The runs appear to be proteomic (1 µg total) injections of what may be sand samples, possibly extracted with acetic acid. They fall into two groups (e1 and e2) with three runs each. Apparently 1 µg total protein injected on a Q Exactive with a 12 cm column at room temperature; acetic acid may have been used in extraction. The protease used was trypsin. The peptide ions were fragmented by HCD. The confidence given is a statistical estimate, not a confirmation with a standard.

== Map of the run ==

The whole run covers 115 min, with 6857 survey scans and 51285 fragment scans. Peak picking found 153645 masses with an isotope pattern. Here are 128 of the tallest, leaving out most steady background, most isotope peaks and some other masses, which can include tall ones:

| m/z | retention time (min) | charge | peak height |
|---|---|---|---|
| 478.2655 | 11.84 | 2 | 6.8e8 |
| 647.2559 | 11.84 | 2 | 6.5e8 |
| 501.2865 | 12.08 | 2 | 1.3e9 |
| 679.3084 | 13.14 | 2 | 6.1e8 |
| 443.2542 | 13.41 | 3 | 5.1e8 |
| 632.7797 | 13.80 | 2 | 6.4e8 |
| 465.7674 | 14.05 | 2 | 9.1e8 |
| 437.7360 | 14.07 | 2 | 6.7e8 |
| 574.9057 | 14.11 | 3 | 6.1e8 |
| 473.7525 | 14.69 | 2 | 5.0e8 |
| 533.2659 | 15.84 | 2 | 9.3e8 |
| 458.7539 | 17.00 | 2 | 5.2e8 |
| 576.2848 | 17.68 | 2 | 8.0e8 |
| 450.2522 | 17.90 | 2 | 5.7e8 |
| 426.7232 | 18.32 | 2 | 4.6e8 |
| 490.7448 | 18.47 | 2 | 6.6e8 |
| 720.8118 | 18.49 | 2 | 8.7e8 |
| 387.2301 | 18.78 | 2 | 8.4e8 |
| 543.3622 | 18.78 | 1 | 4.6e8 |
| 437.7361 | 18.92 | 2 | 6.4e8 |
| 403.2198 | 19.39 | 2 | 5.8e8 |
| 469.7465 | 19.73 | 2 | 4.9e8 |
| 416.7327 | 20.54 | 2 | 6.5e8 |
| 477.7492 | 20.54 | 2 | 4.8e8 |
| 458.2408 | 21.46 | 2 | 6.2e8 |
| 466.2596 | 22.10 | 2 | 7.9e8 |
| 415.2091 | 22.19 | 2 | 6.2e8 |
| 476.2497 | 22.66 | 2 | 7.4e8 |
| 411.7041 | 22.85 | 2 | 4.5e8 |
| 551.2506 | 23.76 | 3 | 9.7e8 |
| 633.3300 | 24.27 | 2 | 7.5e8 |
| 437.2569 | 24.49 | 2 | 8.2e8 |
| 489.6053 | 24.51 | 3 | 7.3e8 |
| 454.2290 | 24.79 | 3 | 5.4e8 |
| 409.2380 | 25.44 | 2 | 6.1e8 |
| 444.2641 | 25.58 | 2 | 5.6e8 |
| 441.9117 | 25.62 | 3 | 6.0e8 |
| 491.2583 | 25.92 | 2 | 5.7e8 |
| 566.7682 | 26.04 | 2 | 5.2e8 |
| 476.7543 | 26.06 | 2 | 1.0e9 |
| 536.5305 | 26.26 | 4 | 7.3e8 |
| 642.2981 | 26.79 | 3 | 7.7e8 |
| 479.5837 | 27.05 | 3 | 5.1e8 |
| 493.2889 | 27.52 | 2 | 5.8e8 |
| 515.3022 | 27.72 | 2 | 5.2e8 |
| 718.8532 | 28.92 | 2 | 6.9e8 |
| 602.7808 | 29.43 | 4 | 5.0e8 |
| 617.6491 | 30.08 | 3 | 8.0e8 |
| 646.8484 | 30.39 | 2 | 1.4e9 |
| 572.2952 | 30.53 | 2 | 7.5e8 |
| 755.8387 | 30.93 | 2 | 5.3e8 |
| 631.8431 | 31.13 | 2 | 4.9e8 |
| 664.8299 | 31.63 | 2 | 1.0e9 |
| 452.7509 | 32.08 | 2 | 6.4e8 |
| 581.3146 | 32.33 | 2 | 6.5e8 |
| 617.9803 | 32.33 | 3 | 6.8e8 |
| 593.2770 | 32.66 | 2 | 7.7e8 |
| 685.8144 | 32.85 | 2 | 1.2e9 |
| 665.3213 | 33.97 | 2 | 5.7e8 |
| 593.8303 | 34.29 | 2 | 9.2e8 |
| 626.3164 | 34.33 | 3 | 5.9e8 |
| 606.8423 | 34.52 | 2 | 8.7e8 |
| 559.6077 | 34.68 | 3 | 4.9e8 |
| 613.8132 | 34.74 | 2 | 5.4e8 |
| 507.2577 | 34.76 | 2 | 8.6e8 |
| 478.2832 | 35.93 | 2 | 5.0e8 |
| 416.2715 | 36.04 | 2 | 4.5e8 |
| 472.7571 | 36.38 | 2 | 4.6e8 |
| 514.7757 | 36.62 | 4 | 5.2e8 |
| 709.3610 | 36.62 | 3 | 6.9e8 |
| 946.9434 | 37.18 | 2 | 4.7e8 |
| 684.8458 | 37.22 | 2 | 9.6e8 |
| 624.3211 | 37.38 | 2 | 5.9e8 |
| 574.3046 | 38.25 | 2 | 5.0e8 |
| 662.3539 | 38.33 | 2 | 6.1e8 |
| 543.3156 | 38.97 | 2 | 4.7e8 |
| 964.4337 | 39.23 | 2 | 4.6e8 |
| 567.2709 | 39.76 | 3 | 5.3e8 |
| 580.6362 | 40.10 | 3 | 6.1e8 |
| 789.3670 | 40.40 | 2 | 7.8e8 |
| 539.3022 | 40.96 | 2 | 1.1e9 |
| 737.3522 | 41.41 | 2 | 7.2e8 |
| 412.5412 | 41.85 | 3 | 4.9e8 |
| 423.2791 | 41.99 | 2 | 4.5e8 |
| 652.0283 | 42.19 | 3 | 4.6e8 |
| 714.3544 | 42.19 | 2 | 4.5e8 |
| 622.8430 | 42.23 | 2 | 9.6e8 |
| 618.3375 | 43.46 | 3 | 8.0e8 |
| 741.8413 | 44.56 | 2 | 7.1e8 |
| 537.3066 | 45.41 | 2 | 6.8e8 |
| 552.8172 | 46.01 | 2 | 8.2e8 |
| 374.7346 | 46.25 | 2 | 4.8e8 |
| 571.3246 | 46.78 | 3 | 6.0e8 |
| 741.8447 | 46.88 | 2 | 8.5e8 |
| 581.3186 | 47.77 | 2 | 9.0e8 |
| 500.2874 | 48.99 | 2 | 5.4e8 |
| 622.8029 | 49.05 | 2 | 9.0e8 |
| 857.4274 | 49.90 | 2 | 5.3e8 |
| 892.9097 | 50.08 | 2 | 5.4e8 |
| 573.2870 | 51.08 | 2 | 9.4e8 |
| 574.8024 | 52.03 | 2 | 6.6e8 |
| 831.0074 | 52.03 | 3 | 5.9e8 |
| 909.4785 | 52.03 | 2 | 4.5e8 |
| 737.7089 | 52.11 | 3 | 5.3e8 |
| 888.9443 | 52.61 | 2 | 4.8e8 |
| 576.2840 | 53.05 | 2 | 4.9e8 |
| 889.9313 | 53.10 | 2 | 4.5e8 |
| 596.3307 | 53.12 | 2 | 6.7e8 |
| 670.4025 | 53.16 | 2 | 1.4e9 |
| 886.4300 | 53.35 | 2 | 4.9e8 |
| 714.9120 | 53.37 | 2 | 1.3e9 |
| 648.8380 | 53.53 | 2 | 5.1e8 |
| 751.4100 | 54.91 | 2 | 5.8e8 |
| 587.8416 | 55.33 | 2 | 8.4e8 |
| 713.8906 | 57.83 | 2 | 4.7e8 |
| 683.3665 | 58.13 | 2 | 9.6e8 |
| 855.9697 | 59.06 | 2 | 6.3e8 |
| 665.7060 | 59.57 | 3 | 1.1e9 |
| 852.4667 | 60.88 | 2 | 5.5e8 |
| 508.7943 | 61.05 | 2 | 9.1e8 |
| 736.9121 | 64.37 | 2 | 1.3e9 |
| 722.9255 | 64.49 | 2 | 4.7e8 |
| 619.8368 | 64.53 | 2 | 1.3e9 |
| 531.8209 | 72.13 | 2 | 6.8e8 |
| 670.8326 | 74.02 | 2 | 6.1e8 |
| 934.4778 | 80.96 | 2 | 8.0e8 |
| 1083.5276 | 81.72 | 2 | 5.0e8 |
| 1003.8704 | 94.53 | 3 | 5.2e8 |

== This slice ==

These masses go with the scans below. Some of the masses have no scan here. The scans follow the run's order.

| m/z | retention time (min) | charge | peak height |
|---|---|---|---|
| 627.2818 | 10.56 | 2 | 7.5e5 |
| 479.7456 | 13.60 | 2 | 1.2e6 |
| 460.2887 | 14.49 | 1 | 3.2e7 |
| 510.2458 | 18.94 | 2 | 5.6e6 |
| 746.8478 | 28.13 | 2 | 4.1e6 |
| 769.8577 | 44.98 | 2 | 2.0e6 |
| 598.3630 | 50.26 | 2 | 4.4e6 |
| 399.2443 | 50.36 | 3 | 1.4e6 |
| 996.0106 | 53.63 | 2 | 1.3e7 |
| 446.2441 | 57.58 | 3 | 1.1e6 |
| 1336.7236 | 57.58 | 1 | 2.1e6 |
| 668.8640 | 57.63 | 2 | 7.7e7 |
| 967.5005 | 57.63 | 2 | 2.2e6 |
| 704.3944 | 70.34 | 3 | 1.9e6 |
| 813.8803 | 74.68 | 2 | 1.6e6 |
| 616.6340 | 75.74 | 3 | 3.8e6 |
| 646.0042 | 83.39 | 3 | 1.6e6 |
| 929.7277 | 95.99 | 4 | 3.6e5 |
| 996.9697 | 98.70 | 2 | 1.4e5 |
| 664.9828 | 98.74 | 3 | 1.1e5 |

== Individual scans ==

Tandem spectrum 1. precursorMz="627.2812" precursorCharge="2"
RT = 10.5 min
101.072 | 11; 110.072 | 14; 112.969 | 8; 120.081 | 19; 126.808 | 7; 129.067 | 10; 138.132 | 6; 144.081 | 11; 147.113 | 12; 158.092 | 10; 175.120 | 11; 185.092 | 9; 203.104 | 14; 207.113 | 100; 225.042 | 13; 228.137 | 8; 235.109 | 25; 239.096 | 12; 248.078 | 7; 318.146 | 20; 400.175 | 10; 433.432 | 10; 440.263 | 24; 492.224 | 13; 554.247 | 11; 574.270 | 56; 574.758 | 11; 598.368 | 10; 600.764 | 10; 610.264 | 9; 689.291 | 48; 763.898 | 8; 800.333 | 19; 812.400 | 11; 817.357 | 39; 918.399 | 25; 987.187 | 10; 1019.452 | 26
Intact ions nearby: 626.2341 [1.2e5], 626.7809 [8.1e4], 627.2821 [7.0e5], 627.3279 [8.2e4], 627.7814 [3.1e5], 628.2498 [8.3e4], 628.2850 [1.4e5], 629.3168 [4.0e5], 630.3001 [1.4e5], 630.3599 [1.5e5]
Explained peaks: y1 175.12 | y6 574.27 | y7 689.29 | y8 817.36 | y9 918.40 | y10 1019.45 | b2 235.11 | y1-NH3 158.09 | y8-NH3 800.33 | y8-H2O++ 400.18 | y11-H2O++ 574.76 | b3-H2O 318.15 | a2 207.11 | internal-TT-H2O 185.09 | internal-TT 203.10 | Imm-Q 101.07 | Imm-F 120.08
Assignment: SFTTQDGNGGNR
Posterior probability: 0.99
Could also be: nothing close

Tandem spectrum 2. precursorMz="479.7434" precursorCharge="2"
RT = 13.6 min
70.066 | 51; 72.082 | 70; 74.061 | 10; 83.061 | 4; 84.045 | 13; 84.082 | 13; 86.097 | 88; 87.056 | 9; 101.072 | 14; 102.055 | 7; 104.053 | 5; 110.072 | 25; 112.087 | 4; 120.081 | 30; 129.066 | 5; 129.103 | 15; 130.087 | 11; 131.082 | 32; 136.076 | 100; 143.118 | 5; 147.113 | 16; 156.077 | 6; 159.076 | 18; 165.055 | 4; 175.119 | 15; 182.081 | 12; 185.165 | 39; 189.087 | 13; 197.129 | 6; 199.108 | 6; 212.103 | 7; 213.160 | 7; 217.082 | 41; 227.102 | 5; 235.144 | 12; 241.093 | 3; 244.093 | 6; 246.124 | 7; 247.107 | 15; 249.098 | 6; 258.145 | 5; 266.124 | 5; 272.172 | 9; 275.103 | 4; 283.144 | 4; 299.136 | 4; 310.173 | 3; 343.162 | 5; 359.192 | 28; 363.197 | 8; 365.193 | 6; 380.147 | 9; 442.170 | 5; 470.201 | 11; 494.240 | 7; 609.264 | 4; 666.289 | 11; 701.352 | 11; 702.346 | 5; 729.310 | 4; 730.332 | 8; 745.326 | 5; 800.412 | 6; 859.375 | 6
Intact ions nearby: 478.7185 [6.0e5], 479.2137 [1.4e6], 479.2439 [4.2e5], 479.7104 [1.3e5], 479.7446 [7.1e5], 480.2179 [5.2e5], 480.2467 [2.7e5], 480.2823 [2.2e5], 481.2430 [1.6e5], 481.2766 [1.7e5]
Explained peaks: y1 147.11 | y3 359.19 | y6 701.35 | y7 800.41 | b2 159.08 | b3 258.15 | y1-H2O 129.10 | y1-NH3 130.09 | a2 131.08 | internal-VDQ 343.16 | Imm-P 70.07 | Imm-V 72.08 | Imm-Q-NH3 84.05 | Imm-K-NH3 84.08 | Imm-Q 101.07
Assignment: SAVDQVPDK
Posterior probability: 0.90
Could also be: nothing close

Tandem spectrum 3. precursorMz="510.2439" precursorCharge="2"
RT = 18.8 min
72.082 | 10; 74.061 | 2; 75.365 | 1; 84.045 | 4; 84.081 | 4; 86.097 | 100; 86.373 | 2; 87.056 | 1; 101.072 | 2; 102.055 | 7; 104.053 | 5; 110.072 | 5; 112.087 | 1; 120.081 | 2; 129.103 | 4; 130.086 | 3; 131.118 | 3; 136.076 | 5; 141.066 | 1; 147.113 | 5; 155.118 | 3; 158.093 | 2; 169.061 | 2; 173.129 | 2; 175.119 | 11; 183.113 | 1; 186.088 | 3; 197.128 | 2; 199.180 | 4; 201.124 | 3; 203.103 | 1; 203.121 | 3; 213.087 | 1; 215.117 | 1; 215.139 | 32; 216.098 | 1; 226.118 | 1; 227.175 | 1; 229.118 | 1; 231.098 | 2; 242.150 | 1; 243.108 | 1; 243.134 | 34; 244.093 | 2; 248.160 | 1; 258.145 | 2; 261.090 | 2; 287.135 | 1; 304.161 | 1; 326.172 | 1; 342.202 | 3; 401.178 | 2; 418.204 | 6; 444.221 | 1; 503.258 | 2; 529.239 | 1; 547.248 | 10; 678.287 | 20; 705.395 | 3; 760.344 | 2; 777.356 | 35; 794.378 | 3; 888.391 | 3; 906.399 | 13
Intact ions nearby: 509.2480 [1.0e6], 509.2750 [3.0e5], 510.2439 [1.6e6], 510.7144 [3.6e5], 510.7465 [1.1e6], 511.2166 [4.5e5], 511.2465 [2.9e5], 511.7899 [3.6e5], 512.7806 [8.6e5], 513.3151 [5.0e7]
Explained peaks: y1 175.12 | y2 304.16 | y3 418.20 | y4 547.25 | y5 678.29 | y6 777.36 | y7 906.40 | b2 243.13 | b3 342.20 | y1-NH3 158.09 | y2-NH3 287.14 | y3-NH3 401.18 | y4-H2O 529.24 | y7-H2O 888.39 | a2 215.14 | internal-EV-CO 201.12 | internal-EN-CO 216.10 | internal-EV 229.12 | internal-EN 244.09 | internal-ME 261.09 | Imm-V 72.08 | Imm-E-H2O 84.05 | Imm-L/I 86.10 | Imm-N 87.06 | Imm-E 102.06 | Imm-M 104.05 | Imm-R-NH3 112.09
Assignment: IEVMENER
Posterior probability: 0.99
Could also be: nothing close

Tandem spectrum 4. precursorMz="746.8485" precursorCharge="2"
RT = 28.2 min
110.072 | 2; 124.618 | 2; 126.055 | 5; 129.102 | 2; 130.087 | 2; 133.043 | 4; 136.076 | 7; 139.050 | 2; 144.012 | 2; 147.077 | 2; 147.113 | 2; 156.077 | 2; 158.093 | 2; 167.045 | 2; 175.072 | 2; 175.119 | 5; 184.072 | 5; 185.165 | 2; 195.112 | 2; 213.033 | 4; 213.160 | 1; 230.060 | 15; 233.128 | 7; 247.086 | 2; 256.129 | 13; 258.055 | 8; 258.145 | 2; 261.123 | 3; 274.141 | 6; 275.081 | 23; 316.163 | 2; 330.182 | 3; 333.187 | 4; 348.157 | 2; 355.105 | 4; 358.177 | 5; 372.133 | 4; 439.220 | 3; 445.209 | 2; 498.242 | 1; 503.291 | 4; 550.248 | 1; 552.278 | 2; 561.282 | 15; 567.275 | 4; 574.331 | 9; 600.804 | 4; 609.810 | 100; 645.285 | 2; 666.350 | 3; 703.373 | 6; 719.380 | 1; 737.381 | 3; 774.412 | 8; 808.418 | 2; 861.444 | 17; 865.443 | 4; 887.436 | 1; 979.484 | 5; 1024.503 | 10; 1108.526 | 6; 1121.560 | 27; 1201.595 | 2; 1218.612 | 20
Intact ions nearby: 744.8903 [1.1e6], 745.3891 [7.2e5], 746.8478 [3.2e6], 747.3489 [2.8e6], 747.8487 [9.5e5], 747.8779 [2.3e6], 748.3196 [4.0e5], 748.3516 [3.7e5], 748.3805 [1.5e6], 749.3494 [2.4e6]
Explained peaks: y1 175.12 | y3 333.19 | y5 503.29 | y6 574.33 | y7 703.37 | y8 774.41 | y9 861.44 | y10 1024.50 | y11 1121.56 | y11++ 561.28 | y12 1218.61 | y12++ 609.81 | b2 275.08 | b3 372.13 | y1-NH3 158.09 | y3-NH3 316.16 | y11-H2O++ 552.28 | y12-NH3 1201.60 | y12-H2O++ 600.80 | b2-NH3 258.06 | b3-NH3 355.11 | a1 133.04 | a2 247.09 | internal-PP 195.11 | internal-PY-CO 233.13 | internal-GIS 258.15 | internal-PY 261.12 | internal-PYS 348.16 | internal-PPY 358.18 | internal-PPYS 445.21 | internal-PPYSAE 645.29 | Imm-Y 136.08
Assignment: C(+57.02)NPPYSAEAGISAR
Posterior probability: 0.99
Could also be: nothing close

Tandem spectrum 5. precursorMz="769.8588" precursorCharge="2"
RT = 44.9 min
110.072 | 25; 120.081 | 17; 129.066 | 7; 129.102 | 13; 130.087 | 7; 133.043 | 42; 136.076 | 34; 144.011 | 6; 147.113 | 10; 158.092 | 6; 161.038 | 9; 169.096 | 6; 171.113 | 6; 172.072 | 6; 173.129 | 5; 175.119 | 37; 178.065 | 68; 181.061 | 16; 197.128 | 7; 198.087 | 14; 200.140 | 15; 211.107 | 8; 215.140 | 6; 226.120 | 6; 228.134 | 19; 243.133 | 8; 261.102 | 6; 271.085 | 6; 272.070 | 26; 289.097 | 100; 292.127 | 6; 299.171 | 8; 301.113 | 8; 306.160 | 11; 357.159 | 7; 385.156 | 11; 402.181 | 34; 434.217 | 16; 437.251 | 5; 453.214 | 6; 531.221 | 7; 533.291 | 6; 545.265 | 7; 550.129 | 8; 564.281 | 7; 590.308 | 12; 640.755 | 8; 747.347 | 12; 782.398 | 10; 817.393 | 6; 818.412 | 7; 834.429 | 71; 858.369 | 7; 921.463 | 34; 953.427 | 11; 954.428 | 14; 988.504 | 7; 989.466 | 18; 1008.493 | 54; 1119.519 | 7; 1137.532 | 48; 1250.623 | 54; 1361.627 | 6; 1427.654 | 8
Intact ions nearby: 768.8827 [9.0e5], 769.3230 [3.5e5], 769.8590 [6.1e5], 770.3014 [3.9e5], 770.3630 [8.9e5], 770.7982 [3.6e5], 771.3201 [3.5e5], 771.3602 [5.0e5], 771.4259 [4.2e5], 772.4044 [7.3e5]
Explained peaks: y1 175.12 | y2 306.16 | y3 434.22 | y4 533.29 | y5 590.31 | y7 834.43 | y8 921.46 | y9 1008.49 | y10 1137.53 | y11 1250.62 | b2 289.10 | b3 402.18 | b4 531.22 | y1-NH3 158.09 | y10-H2O 1119.52 | b2-H2O 271.09 | b2-NH3 272.07 | b3-NH3 385.16 | a1 133.04 | a2 261.10 | internal-VQ-CO 200.14 | internal-LE-CO 215.14 | internal-VQ 228.13 | internal-LE 243.13 | Imm-F 120.08
Assignment: C(+57.02)QLESSPFGVQMR
Posterior probability: 0.99
Could also be: nothing close

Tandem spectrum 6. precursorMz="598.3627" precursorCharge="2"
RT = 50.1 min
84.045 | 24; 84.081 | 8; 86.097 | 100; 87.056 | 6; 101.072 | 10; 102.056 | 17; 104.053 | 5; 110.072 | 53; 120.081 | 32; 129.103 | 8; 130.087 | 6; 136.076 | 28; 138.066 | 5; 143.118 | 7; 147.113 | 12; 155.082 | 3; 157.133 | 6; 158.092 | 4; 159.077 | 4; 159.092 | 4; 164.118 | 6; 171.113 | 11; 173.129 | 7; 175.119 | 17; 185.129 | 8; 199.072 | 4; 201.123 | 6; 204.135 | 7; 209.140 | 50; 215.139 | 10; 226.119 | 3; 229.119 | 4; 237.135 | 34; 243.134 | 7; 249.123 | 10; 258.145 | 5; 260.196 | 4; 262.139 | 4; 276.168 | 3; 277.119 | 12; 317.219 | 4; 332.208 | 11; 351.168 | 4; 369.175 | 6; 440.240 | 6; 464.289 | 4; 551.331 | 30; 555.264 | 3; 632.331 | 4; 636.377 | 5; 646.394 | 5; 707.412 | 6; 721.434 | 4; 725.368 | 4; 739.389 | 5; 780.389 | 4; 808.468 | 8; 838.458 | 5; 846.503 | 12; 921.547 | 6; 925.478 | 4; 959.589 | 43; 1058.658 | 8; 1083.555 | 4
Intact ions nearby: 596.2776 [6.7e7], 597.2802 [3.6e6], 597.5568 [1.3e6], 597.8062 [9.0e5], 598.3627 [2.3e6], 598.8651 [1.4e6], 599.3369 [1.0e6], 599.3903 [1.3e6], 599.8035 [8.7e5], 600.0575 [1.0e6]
Explained peaks: y1 175.12 | y2 276.17 | y6 646.39 | y8 846.50 | y9 959.59 | y10 1058.66 | b2 237.14 | y1-NH3 158.09 | b3-H2O 332.21 | a2 209.14 | internal-LS-CO 173.13 | internal-LS 201.12 | internal-LT 215.14 | internal-LSG 258.15 | Imm-L/I 86.10 | Imm-H 110.07
Assignment: HVLSLSGLLTR
Posterior probability: 0.99
Could also be: nothing close
Likely co-fragmented peptide: LGTSMATAFLGK, 2+, precursor 598.82. Ions: y1 147.11 | b2 171.11 | y2 204.14 | y3 317.22 | y4 464.29 | y7 707.41 | y9 925.48 | y11 1083.56

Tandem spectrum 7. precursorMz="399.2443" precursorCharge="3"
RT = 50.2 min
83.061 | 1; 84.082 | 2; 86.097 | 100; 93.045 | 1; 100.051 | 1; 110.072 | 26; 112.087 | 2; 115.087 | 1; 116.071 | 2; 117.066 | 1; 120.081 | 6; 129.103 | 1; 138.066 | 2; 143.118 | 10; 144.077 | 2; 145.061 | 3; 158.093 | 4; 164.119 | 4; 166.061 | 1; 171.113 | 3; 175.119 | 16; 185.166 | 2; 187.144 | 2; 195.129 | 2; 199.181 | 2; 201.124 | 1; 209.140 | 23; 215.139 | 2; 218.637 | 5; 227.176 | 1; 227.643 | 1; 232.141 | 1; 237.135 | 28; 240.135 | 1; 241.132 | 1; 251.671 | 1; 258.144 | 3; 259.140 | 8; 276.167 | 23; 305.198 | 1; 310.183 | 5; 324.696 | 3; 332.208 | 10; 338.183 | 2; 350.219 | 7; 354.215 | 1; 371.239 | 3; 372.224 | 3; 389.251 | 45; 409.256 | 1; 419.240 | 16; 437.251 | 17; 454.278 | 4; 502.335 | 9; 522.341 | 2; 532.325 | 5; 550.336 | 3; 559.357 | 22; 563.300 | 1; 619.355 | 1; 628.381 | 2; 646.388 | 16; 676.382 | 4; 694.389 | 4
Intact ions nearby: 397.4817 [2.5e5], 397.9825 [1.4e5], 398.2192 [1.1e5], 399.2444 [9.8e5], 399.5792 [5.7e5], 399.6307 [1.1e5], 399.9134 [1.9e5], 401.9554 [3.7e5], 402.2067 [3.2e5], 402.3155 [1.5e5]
The same neutral mass as scan 6, at another charge and at about the same time. Recurring here: scan 6's b2, y1, y2 and y6.
Explained peaks: y1 175.12 | y2 276.17 | y3 389.25 | y3++ 195.13 | y4 502.34 | y4++ 251.67 | y5 559.36 | y6 646.39 | b2 237.14 | b3 350.22 | b4 437.25 | b5 550.34 | b7 694.39 | y1-NH3 158.09 | y2-NH3 259.14 | y3-H2O 371.24 | y3-NH3 372.22 | y6-H2O 628.38 | b3-H2O 332.21 | b4-H2O 419.24 | b5-H2O 532.33 | b6-H2O 619.36 | b6-H2O++ 310.18 | b7-H2O 676.38 | a2 209.14 | a4 409.26 | a5 522.34 | internal-SG-CO 117.07 | internal-GL-CO 143.12 | internal-SG 145.06 | internal-GL 171.11 | internal-LT-CO 187.14 | internal-LL-CO 199.18 | internal-LS 201.12 | internal-LT 215.14 | internal-LL 227.18 | internal-LSG-H2O 240.14 | internal-LSG 258.14 | Imm-L/I 86.10 | Imm-H 110.07 | Imm-R-NH3 112.09
Assignment: HVLSLSGLLTR
Posterior probability: 0.99
Could also be: nothing close

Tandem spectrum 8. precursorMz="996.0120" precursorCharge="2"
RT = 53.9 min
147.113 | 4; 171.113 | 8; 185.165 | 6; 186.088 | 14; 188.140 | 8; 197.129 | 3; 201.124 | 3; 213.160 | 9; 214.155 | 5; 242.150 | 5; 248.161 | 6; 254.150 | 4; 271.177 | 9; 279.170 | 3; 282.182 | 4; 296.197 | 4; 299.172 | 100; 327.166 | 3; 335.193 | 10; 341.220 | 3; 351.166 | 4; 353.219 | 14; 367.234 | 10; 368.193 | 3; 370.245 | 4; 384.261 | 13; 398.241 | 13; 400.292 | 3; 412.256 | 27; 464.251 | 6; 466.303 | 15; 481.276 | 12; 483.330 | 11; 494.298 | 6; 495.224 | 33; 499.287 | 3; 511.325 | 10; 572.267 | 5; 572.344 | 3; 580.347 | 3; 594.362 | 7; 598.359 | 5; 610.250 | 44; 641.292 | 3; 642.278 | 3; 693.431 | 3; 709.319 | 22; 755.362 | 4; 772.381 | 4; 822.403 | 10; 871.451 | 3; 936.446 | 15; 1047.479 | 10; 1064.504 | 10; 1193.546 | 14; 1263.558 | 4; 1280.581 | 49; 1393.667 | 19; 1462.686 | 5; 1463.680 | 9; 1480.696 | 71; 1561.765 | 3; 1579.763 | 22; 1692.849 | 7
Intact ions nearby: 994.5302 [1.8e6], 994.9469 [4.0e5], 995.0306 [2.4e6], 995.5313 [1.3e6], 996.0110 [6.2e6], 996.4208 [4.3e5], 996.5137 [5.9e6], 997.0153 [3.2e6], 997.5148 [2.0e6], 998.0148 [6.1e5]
Explained peaks: y1 147.11 | y2 248.16 | y3 335.19 | y4 495.22 | y5 610.25 | y6 709.32 | y7 822.40 | y8 936.45 | y9 1064.50 | y10 1193.55 | y11 1280.58 | y12 1393.67 | y13 1480.70 | y14 1579.76 | y15 1692.85 | b2 171.11 | b3 299.17 | b4 412.26 | b5 511.33 | b6 598.36 | y9-NH3 1047.48 | y11-NH3 1263.56 | y13-H2O 1462.69 | y13-NH3 1463.68 | y14-H2O 1561.77 | b5-NH3 494.30 | b6-H2O 580.35 | b7-H2O 693.43 | a3 271.18 | a4 384.26 | a5 483.33 | internal-LV-CO 185.17 | internal-GQ 186.09 | internal-SL 201.12 | internal-LV 213.16 | internal-QL-CO 214.16 | internal-QL 242.15 | internal-QLV 341.22 | internal-GQLV 398.24
Assignment: LGQLVSLSEQNLVDC(+57.02)STK
Posterior probability: 0.99
Could also be: nothing close

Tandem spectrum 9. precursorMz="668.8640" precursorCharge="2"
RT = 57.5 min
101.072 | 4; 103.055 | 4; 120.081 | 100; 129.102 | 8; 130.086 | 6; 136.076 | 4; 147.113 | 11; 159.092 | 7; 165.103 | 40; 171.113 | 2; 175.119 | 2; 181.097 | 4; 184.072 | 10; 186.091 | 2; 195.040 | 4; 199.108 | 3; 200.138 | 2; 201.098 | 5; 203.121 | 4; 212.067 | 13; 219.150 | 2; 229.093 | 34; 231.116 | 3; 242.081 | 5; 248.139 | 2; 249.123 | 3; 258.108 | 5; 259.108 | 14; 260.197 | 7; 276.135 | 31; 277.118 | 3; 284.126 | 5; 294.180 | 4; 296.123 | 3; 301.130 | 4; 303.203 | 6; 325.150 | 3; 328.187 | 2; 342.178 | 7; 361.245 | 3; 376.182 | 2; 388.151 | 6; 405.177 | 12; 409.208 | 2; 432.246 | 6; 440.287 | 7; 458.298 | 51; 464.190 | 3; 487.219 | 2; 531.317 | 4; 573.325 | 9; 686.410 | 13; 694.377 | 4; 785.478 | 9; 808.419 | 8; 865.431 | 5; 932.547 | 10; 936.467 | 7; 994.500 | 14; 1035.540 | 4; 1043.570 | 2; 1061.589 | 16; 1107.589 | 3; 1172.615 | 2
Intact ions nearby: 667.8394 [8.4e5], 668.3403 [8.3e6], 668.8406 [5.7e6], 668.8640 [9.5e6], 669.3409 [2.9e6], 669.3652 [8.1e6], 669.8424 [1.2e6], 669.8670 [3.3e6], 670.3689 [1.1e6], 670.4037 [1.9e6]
Explained peaks: y1 147.11 | y2 260.20 | y3 361.25 | y4 458.30 | y5 573.33 | y6 686.41 | y7 785.48 | y8 932.55 | y9 1061.59 | b2 276.14 | b3 405.18 | y1-H2O 129.10 | y1-NH3 130.09 | y4-H2O 440.29 | y9-H2O 1043.57 | b2-NH3 259.11 | b3-NH3 388.15 | a2 248.14 | internal-PT-CO 171.11 | internal-PT-H2O 181.10 | internal-PT 199.11 | internal-EF-CO 249.12 | internal-QE 258.11 | internal-EF 277.12 | internal-VLD 328.19 | Imm-Q 101.07 | Imm-F 120.08
Assignment: FQEFVLDPTLK
Posterior probability: 0.99
Could also be: nothing close

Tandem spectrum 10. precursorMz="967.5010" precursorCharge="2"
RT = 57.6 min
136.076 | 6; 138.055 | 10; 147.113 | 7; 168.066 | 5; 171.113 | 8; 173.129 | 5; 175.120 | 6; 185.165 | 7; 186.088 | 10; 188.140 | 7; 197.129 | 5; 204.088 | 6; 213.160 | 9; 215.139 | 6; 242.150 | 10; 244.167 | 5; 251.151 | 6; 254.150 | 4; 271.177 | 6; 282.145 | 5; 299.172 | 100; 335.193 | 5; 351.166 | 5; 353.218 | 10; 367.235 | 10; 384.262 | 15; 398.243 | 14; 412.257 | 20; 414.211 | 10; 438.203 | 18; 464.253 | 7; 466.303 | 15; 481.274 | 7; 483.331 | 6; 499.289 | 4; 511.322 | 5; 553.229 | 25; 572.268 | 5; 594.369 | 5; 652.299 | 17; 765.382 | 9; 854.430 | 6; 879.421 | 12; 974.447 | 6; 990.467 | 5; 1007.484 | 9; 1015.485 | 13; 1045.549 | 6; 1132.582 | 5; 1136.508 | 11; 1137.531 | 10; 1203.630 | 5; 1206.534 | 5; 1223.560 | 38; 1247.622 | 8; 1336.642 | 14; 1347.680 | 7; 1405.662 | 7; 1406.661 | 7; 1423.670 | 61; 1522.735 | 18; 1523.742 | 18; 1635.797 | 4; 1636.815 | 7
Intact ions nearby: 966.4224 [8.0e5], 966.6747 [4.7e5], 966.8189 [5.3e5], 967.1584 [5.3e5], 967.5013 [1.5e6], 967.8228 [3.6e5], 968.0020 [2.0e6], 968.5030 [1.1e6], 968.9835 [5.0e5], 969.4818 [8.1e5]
Compared with scan 8, the neutral mass is about 57.02 Da lighter. Recurring here: that scan's b2, b3, b4, b5, y1 and y3. Moved by the same mass: scan 8's y4 to 438.20, y5 to 553.23, y6 to 652.30, y7 to 765.38, y8 to 879.42.
Explained peaks: y1 147.11 | y3 335.19 | y4 438.20 | y5 553.23 | y6 652.30 | y7 765.38 | y8 879.42 | y9 1007.48 | y11 1223.56 | y12 1336.64 | y13 1423.67 | y14 1522.74 | b2 171.11 | b3 299.17 | b4 412.26 | b5 511.32 | y9-NH3 990.47 | y11-NH3 1206.53 | y13-H2O 1405.66 | y13-NH3 1406.66 | b3-NH3 282.15 | a3 271.18 | a4 384.26 | a5 483.33 | internal-LV-CO 185.17 | internal-GQ 186.09 | internal-LV 213.16 | internal-QL 242.15 | internal-GQLV 398.24 | y14 iso1 1523.74
Assignment: LGQLVSLSEQNLVDCSTK
Posterior probability: 0.99
Could also be: nothing close

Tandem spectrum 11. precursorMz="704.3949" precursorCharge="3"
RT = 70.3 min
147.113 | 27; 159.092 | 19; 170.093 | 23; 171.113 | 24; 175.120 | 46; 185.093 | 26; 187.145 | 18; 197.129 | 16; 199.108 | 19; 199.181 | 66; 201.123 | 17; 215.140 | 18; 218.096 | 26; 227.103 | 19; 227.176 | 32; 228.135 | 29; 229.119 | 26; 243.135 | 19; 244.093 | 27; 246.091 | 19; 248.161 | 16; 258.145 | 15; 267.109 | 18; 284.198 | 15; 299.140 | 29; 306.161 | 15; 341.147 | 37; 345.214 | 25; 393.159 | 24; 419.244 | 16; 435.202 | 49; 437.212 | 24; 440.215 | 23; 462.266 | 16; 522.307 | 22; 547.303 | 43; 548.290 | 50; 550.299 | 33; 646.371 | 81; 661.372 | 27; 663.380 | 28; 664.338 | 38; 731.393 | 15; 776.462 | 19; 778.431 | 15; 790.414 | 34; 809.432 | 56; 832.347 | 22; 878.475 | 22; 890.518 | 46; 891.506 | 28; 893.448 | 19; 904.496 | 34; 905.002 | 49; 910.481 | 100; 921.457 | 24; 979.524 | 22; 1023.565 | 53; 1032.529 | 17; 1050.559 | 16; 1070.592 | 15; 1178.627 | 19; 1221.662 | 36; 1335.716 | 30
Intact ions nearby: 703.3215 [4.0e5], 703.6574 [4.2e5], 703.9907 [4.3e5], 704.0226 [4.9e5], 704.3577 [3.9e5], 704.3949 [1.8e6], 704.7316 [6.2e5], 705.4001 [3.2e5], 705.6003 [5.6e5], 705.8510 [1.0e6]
Explained peaks: y1 175.12 | y2 306.16 | y3 419.24 | y4 547.30 | y5 646.37 | y6 809.43 | y7 910.48 | y8 1023.57 | y10 1221.66 | y11 1335.72 | b2 227.18 | b3 284.20 | b6 663.38 | b7 776.46 | b8 890.52 | y7-NH3 893.45 | b10-H2O 1070.59 | a2 199.18 | internal-GIEH 437.21
Assignment: LLGIEHINPTLTYVQLMR
Posterior probability: 0.99
Could also be: nothing close
Likely co-fragmented peptide: YYGGNEFIDQMELLC(+57.02)QK, 3+, precursor 703.32. Ions: y1 147.11 | y3 435.20 | y4 548.29 | y5 661.37 | y6 790.41 | y7 921.46

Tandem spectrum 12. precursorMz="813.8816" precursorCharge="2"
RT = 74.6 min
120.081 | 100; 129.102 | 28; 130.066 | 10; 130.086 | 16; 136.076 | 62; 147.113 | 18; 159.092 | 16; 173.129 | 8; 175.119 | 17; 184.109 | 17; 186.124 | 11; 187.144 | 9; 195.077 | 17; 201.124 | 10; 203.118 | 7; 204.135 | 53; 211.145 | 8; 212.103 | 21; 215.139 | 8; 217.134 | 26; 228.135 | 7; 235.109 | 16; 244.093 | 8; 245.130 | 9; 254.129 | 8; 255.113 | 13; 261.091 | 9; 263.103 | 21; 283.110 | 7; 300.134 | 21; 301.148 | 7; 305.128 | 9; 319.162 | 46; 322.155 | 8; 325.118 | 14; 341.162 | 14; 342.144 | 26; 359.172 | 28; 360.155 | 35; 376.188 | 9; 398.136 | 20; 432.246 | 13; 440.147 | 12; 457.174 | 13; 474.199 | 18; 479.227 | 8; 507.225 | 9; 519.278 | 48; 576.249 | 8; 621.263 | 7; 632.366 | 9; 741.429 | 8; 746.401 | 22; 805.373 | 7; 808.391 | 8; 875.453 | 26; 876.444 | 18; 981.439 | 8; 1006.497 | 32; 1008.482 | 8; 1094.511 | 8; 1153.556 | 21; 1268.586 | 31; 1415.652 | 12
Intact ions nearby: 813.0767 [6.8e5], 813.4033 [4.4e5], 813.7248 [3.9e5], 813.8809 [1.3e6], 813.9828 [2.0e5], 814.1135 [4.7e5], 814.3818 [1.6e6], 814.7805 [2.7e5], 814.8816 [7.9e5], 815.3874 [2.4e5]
Explained peaks: y1 147.11 | y2 204.14 | y3 319.16 | y4 432.25 | y5 519.28 | y6 632.37 | y7 746.40 | y8 875.45 | y9 1006.50 | y10 1153.56 | y11 1268.59 | y12 1415.65 | b2 212.10 | b3 359.17 | b4 474.20 | b5 621.26 | y1-H2O 129.10 | y1-NH3 130.09 | y2-H2O 186.12 | y3-H2O 301.15 | b2-NH3 195.08 | b3-H2O 341.16 | b3-NH3 342.14 | b4-NH3 457.17 | a2 184.11 | internal-IS-CO 173.13 | internal-IS 201.12 | internal-PF-CO 217.13 | internal-NI 228.14 | internal-FD-CO 235.11 | internal-EN 244.09 | internal-PF 245.13 | internal-ME 261.09 | internal-FD 263.10 | internal-PFD 360.16 | internal-PFDF 507.23 | Imm-F 120.08
Assignment: NPFDFMENISIDGK
Posterior probability: 0.99
Could also be: nothing close

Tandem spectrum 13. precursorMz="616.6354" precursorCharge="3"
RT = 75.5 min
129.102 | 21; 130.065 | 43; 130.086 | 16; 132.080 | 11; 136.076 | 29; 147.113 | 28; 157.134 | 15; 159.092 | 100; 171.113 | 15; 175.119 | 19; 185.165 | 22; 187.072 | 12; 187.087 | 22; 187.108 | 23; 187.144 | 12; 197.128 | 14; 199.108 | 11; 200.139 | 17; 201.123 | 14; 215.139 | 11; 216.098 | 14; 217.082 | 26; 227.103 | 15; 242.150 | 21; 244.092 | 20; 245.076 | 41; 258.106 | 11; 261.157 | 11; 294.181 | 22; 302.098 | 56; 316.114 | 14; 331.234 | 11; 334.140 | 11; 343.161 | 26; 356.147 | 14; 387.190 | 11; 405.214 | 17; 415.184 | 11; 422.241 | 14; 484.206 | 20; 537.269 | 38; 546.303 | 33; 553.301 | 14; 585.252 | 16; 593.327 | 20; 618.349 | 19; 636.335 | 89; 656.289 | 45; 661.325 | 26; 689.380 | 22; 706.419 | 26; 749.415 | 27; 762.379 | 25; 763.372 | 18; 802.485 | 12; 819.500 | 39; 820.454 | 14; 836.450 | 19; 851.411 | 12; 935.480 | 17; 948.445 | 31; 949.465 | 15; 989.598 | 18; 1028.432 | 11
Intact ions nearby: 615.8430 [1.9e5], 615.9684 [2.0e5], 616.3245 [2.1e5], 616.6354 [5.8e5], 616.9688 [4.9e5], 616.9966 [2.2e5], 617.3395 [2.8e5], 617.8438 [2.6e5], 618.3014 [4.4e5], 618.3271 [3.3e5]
Explained peaks: y1 147.11 | y2 294.18 | y3 422.24 | y4 537.27 | y5 636.34 | y6 749.42 | y7 820.45 | y8 935.48 | b2 199.11 | b5 585.25 | b6 656.29 | b9 1028.43 | y1-H2O 129.10 | y1-NH3 130.09 | y3-NH3 405.21 | a2 171.11 | internal-ADA 258.11 | internal-VDQ 343.16 | internal-PEE 356.15 | internal-PEEQ 484.21 | Imm-W 159.09
Assignment: TPEEQAWADAIVDQFK
Posterior probability: 0.99
Could also be: nothing close

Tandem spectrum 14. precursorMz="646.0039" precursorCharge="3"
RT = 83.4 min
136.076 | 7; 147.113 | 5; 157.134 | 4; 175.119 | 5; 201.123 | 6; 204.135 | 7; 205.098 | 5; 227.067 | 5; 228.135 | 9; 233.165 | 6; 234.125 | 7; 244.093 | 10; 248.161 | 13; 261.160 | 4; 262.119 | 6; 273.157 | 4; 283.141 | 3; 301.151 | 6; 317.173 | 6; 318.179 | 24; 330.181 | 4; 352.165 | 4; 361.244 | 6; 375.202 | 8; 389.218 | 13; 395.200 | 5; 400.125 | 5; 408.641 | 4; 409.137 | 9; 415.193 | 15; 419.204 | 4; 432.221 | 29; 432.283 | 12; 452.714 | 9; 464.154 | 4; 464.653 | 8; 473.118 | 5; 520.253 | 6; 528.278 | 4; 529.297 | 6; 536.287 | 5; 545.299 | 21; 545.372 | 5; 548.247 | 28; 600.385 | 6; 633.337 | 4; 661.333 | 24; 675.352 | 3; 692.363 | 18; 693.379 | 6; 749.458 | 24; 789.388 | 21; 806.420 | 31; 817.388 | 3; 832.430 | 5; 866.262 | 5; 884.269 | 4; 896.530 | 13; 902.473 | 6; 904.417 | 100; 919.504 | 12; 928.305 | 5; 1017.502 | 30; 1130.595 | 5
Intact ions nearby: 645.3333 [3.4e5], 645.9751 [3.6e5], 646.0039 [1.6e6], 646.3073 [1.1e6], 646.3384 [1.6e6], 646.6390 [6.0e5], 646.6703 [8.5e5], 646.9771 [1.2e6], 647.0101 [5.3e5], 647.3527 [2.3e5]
Explained peaks: y1 147.11 | y2 204.14 | y3 318.18 | y4 432.22 | y5 545.30 | y5++ 273.16 | y6 692.36 | y7 806.42 | y8 919.50 | b3 419.20 | b4 548.25 | b5 661.33 | b6 789.39 | b6++ 395.20 | b7 904.42 | b7++ 452.71 | b8 1017.50 | b9 1130.60 | y3-NH3 301.15 | y4-NH3 415.19 | y5-NH3 528.28 | y6-NH3 675.35 | y8-NH3 902.47 | a4 520.25 | a5 633.34 | internal-LN 228.14 | internal-FI-CO 233.17 | internal-NF-CO 234.13 | internal-QD 244.09 | internal-FI 261.16 | internal-NF 262.12 | internal-LNF 375.20
Assignment: FRDEIQDLLNFINNGK
Posterior probability: 0.99
Could also be: nothing close

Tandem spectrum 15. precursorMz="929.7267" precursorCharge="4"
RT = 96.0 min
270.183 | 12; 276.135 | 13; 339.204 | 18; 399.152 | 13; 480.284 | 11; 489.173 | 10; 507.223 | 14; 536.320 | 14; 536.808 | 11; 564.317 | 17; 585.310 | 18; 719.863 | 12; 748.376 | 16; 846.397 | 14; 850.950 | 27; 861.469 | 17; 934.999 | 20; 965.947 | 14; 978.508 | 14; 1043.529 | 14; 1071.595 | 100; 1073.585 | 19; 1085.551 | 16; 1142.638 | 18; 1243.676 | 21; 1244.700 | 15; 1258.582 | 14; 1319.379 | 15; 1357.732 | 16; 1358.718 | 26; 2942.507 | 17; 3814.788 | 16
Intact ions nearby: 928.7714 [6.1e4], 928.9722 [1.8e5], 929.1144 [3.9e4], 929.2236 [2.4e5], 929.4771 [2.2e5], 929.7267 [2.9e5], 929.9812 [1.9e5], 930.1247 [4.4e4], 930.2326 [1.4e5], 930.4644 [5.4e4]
Explained peaks: y5 585.31 | y6 748.38 | y7 861.47 | y9 1071.60 | y10 1142.64 | y11 1243.68 | y12 1357.73 | b5 564.32 | a5 536.32 | internal-PQI 339.20
Assignment: VFFGIVDYEDAPQIFQQMNLNTAPILYHFGPK picked at isotope +3
Posterior probability: 0.80
Could also be: other (confidence 0.20)

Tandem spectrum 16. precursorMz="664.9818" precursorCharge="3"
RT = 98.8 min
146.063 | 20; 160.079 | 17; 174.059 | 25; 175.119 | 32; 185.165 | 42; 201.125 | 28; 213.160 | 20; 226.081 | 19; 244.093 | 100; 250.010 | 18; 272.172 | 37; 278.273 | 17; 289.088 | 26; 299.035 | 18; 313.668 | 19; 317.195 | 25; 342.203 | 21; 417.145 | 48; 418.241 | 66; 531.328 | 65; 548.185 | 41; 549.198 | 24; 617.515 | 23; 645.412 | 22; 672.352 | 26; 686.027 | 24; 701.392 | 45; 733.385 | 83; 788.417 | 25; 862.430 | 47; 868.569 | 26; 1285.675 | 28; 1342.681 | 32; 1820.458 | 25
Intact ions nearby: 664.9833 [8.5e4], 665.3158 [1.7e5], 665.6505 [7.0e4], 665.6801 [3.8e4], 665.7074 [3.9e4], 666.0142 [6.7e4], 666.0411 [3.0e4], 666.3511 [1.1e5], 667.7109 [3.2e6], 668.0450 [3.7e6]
Explained peaks: y1 175.12 | y3 317.20 | y4 418.24 | y5 531.33 | y7 733.39 | y8 862.43 | b1 174.06 | b2 289.09 | b3 417.15 | b4 548.19 | a1 146.06 | internal-LV-CO 185.17 | internal-LV 213.16 | internal-DQ 244.09 | internal-LVE 342.20
Assignment: (+42.01)-MDQMLVEELESDITAAR
Posterior probability: 0.99
Could also be: nothing close

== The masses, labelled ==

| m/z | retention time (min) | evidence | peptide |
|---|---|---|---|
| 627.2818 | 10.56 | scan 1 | SFTTQDGNGGNR |
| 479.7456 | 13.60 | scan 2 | SAVDQVPDK |
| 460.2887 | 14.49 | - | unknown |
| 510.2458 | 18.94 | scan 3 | IEVMENER |
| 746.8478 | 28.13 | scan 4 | C(+57.02)NPPYSAEAGISAR |
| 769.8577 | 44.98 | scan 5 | C(+57.02)QLESSPFGVQMR |
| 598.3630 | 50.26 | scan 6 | HVLSLSGLLTR |
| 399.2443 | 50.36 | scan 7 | HVLSLSGLLTR |
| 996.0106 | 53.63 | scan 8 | LGQLVSLSEQNLVDC(+57.02)STK |
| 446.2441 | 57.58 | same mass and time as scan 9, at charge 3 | FQEFVLDPTLK |
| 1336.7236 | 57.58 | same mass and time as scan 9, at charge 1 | FQEFVLDPTLK |
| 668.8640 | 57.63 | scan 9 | FQEFVLDPTLK |
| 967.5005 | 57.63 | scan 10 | LGQLVSLSEQNLVDCSTK |
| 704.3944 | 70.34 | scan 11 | LLGIEHINPTLTYVQLMR |
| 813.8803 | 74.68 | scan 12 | NPFDFMENISIDGK |
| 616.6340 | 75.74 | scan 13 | TPEEQAWADAIVDQFK |
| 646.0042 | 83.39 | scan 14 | FRDEIQDLLNFINNGK |
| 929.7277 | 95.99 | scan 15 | VFFGIVDYEDAPQIFQQMNLNTAPILYHFGPK picked at isotope +3 (uncertain) |
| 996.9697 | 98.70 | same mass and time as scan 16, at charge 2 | (+42.01)-MDQMLVEELESDITAAR |
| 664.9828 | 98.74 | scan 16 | (+42.01)-MDQMLVEELESDITAAR |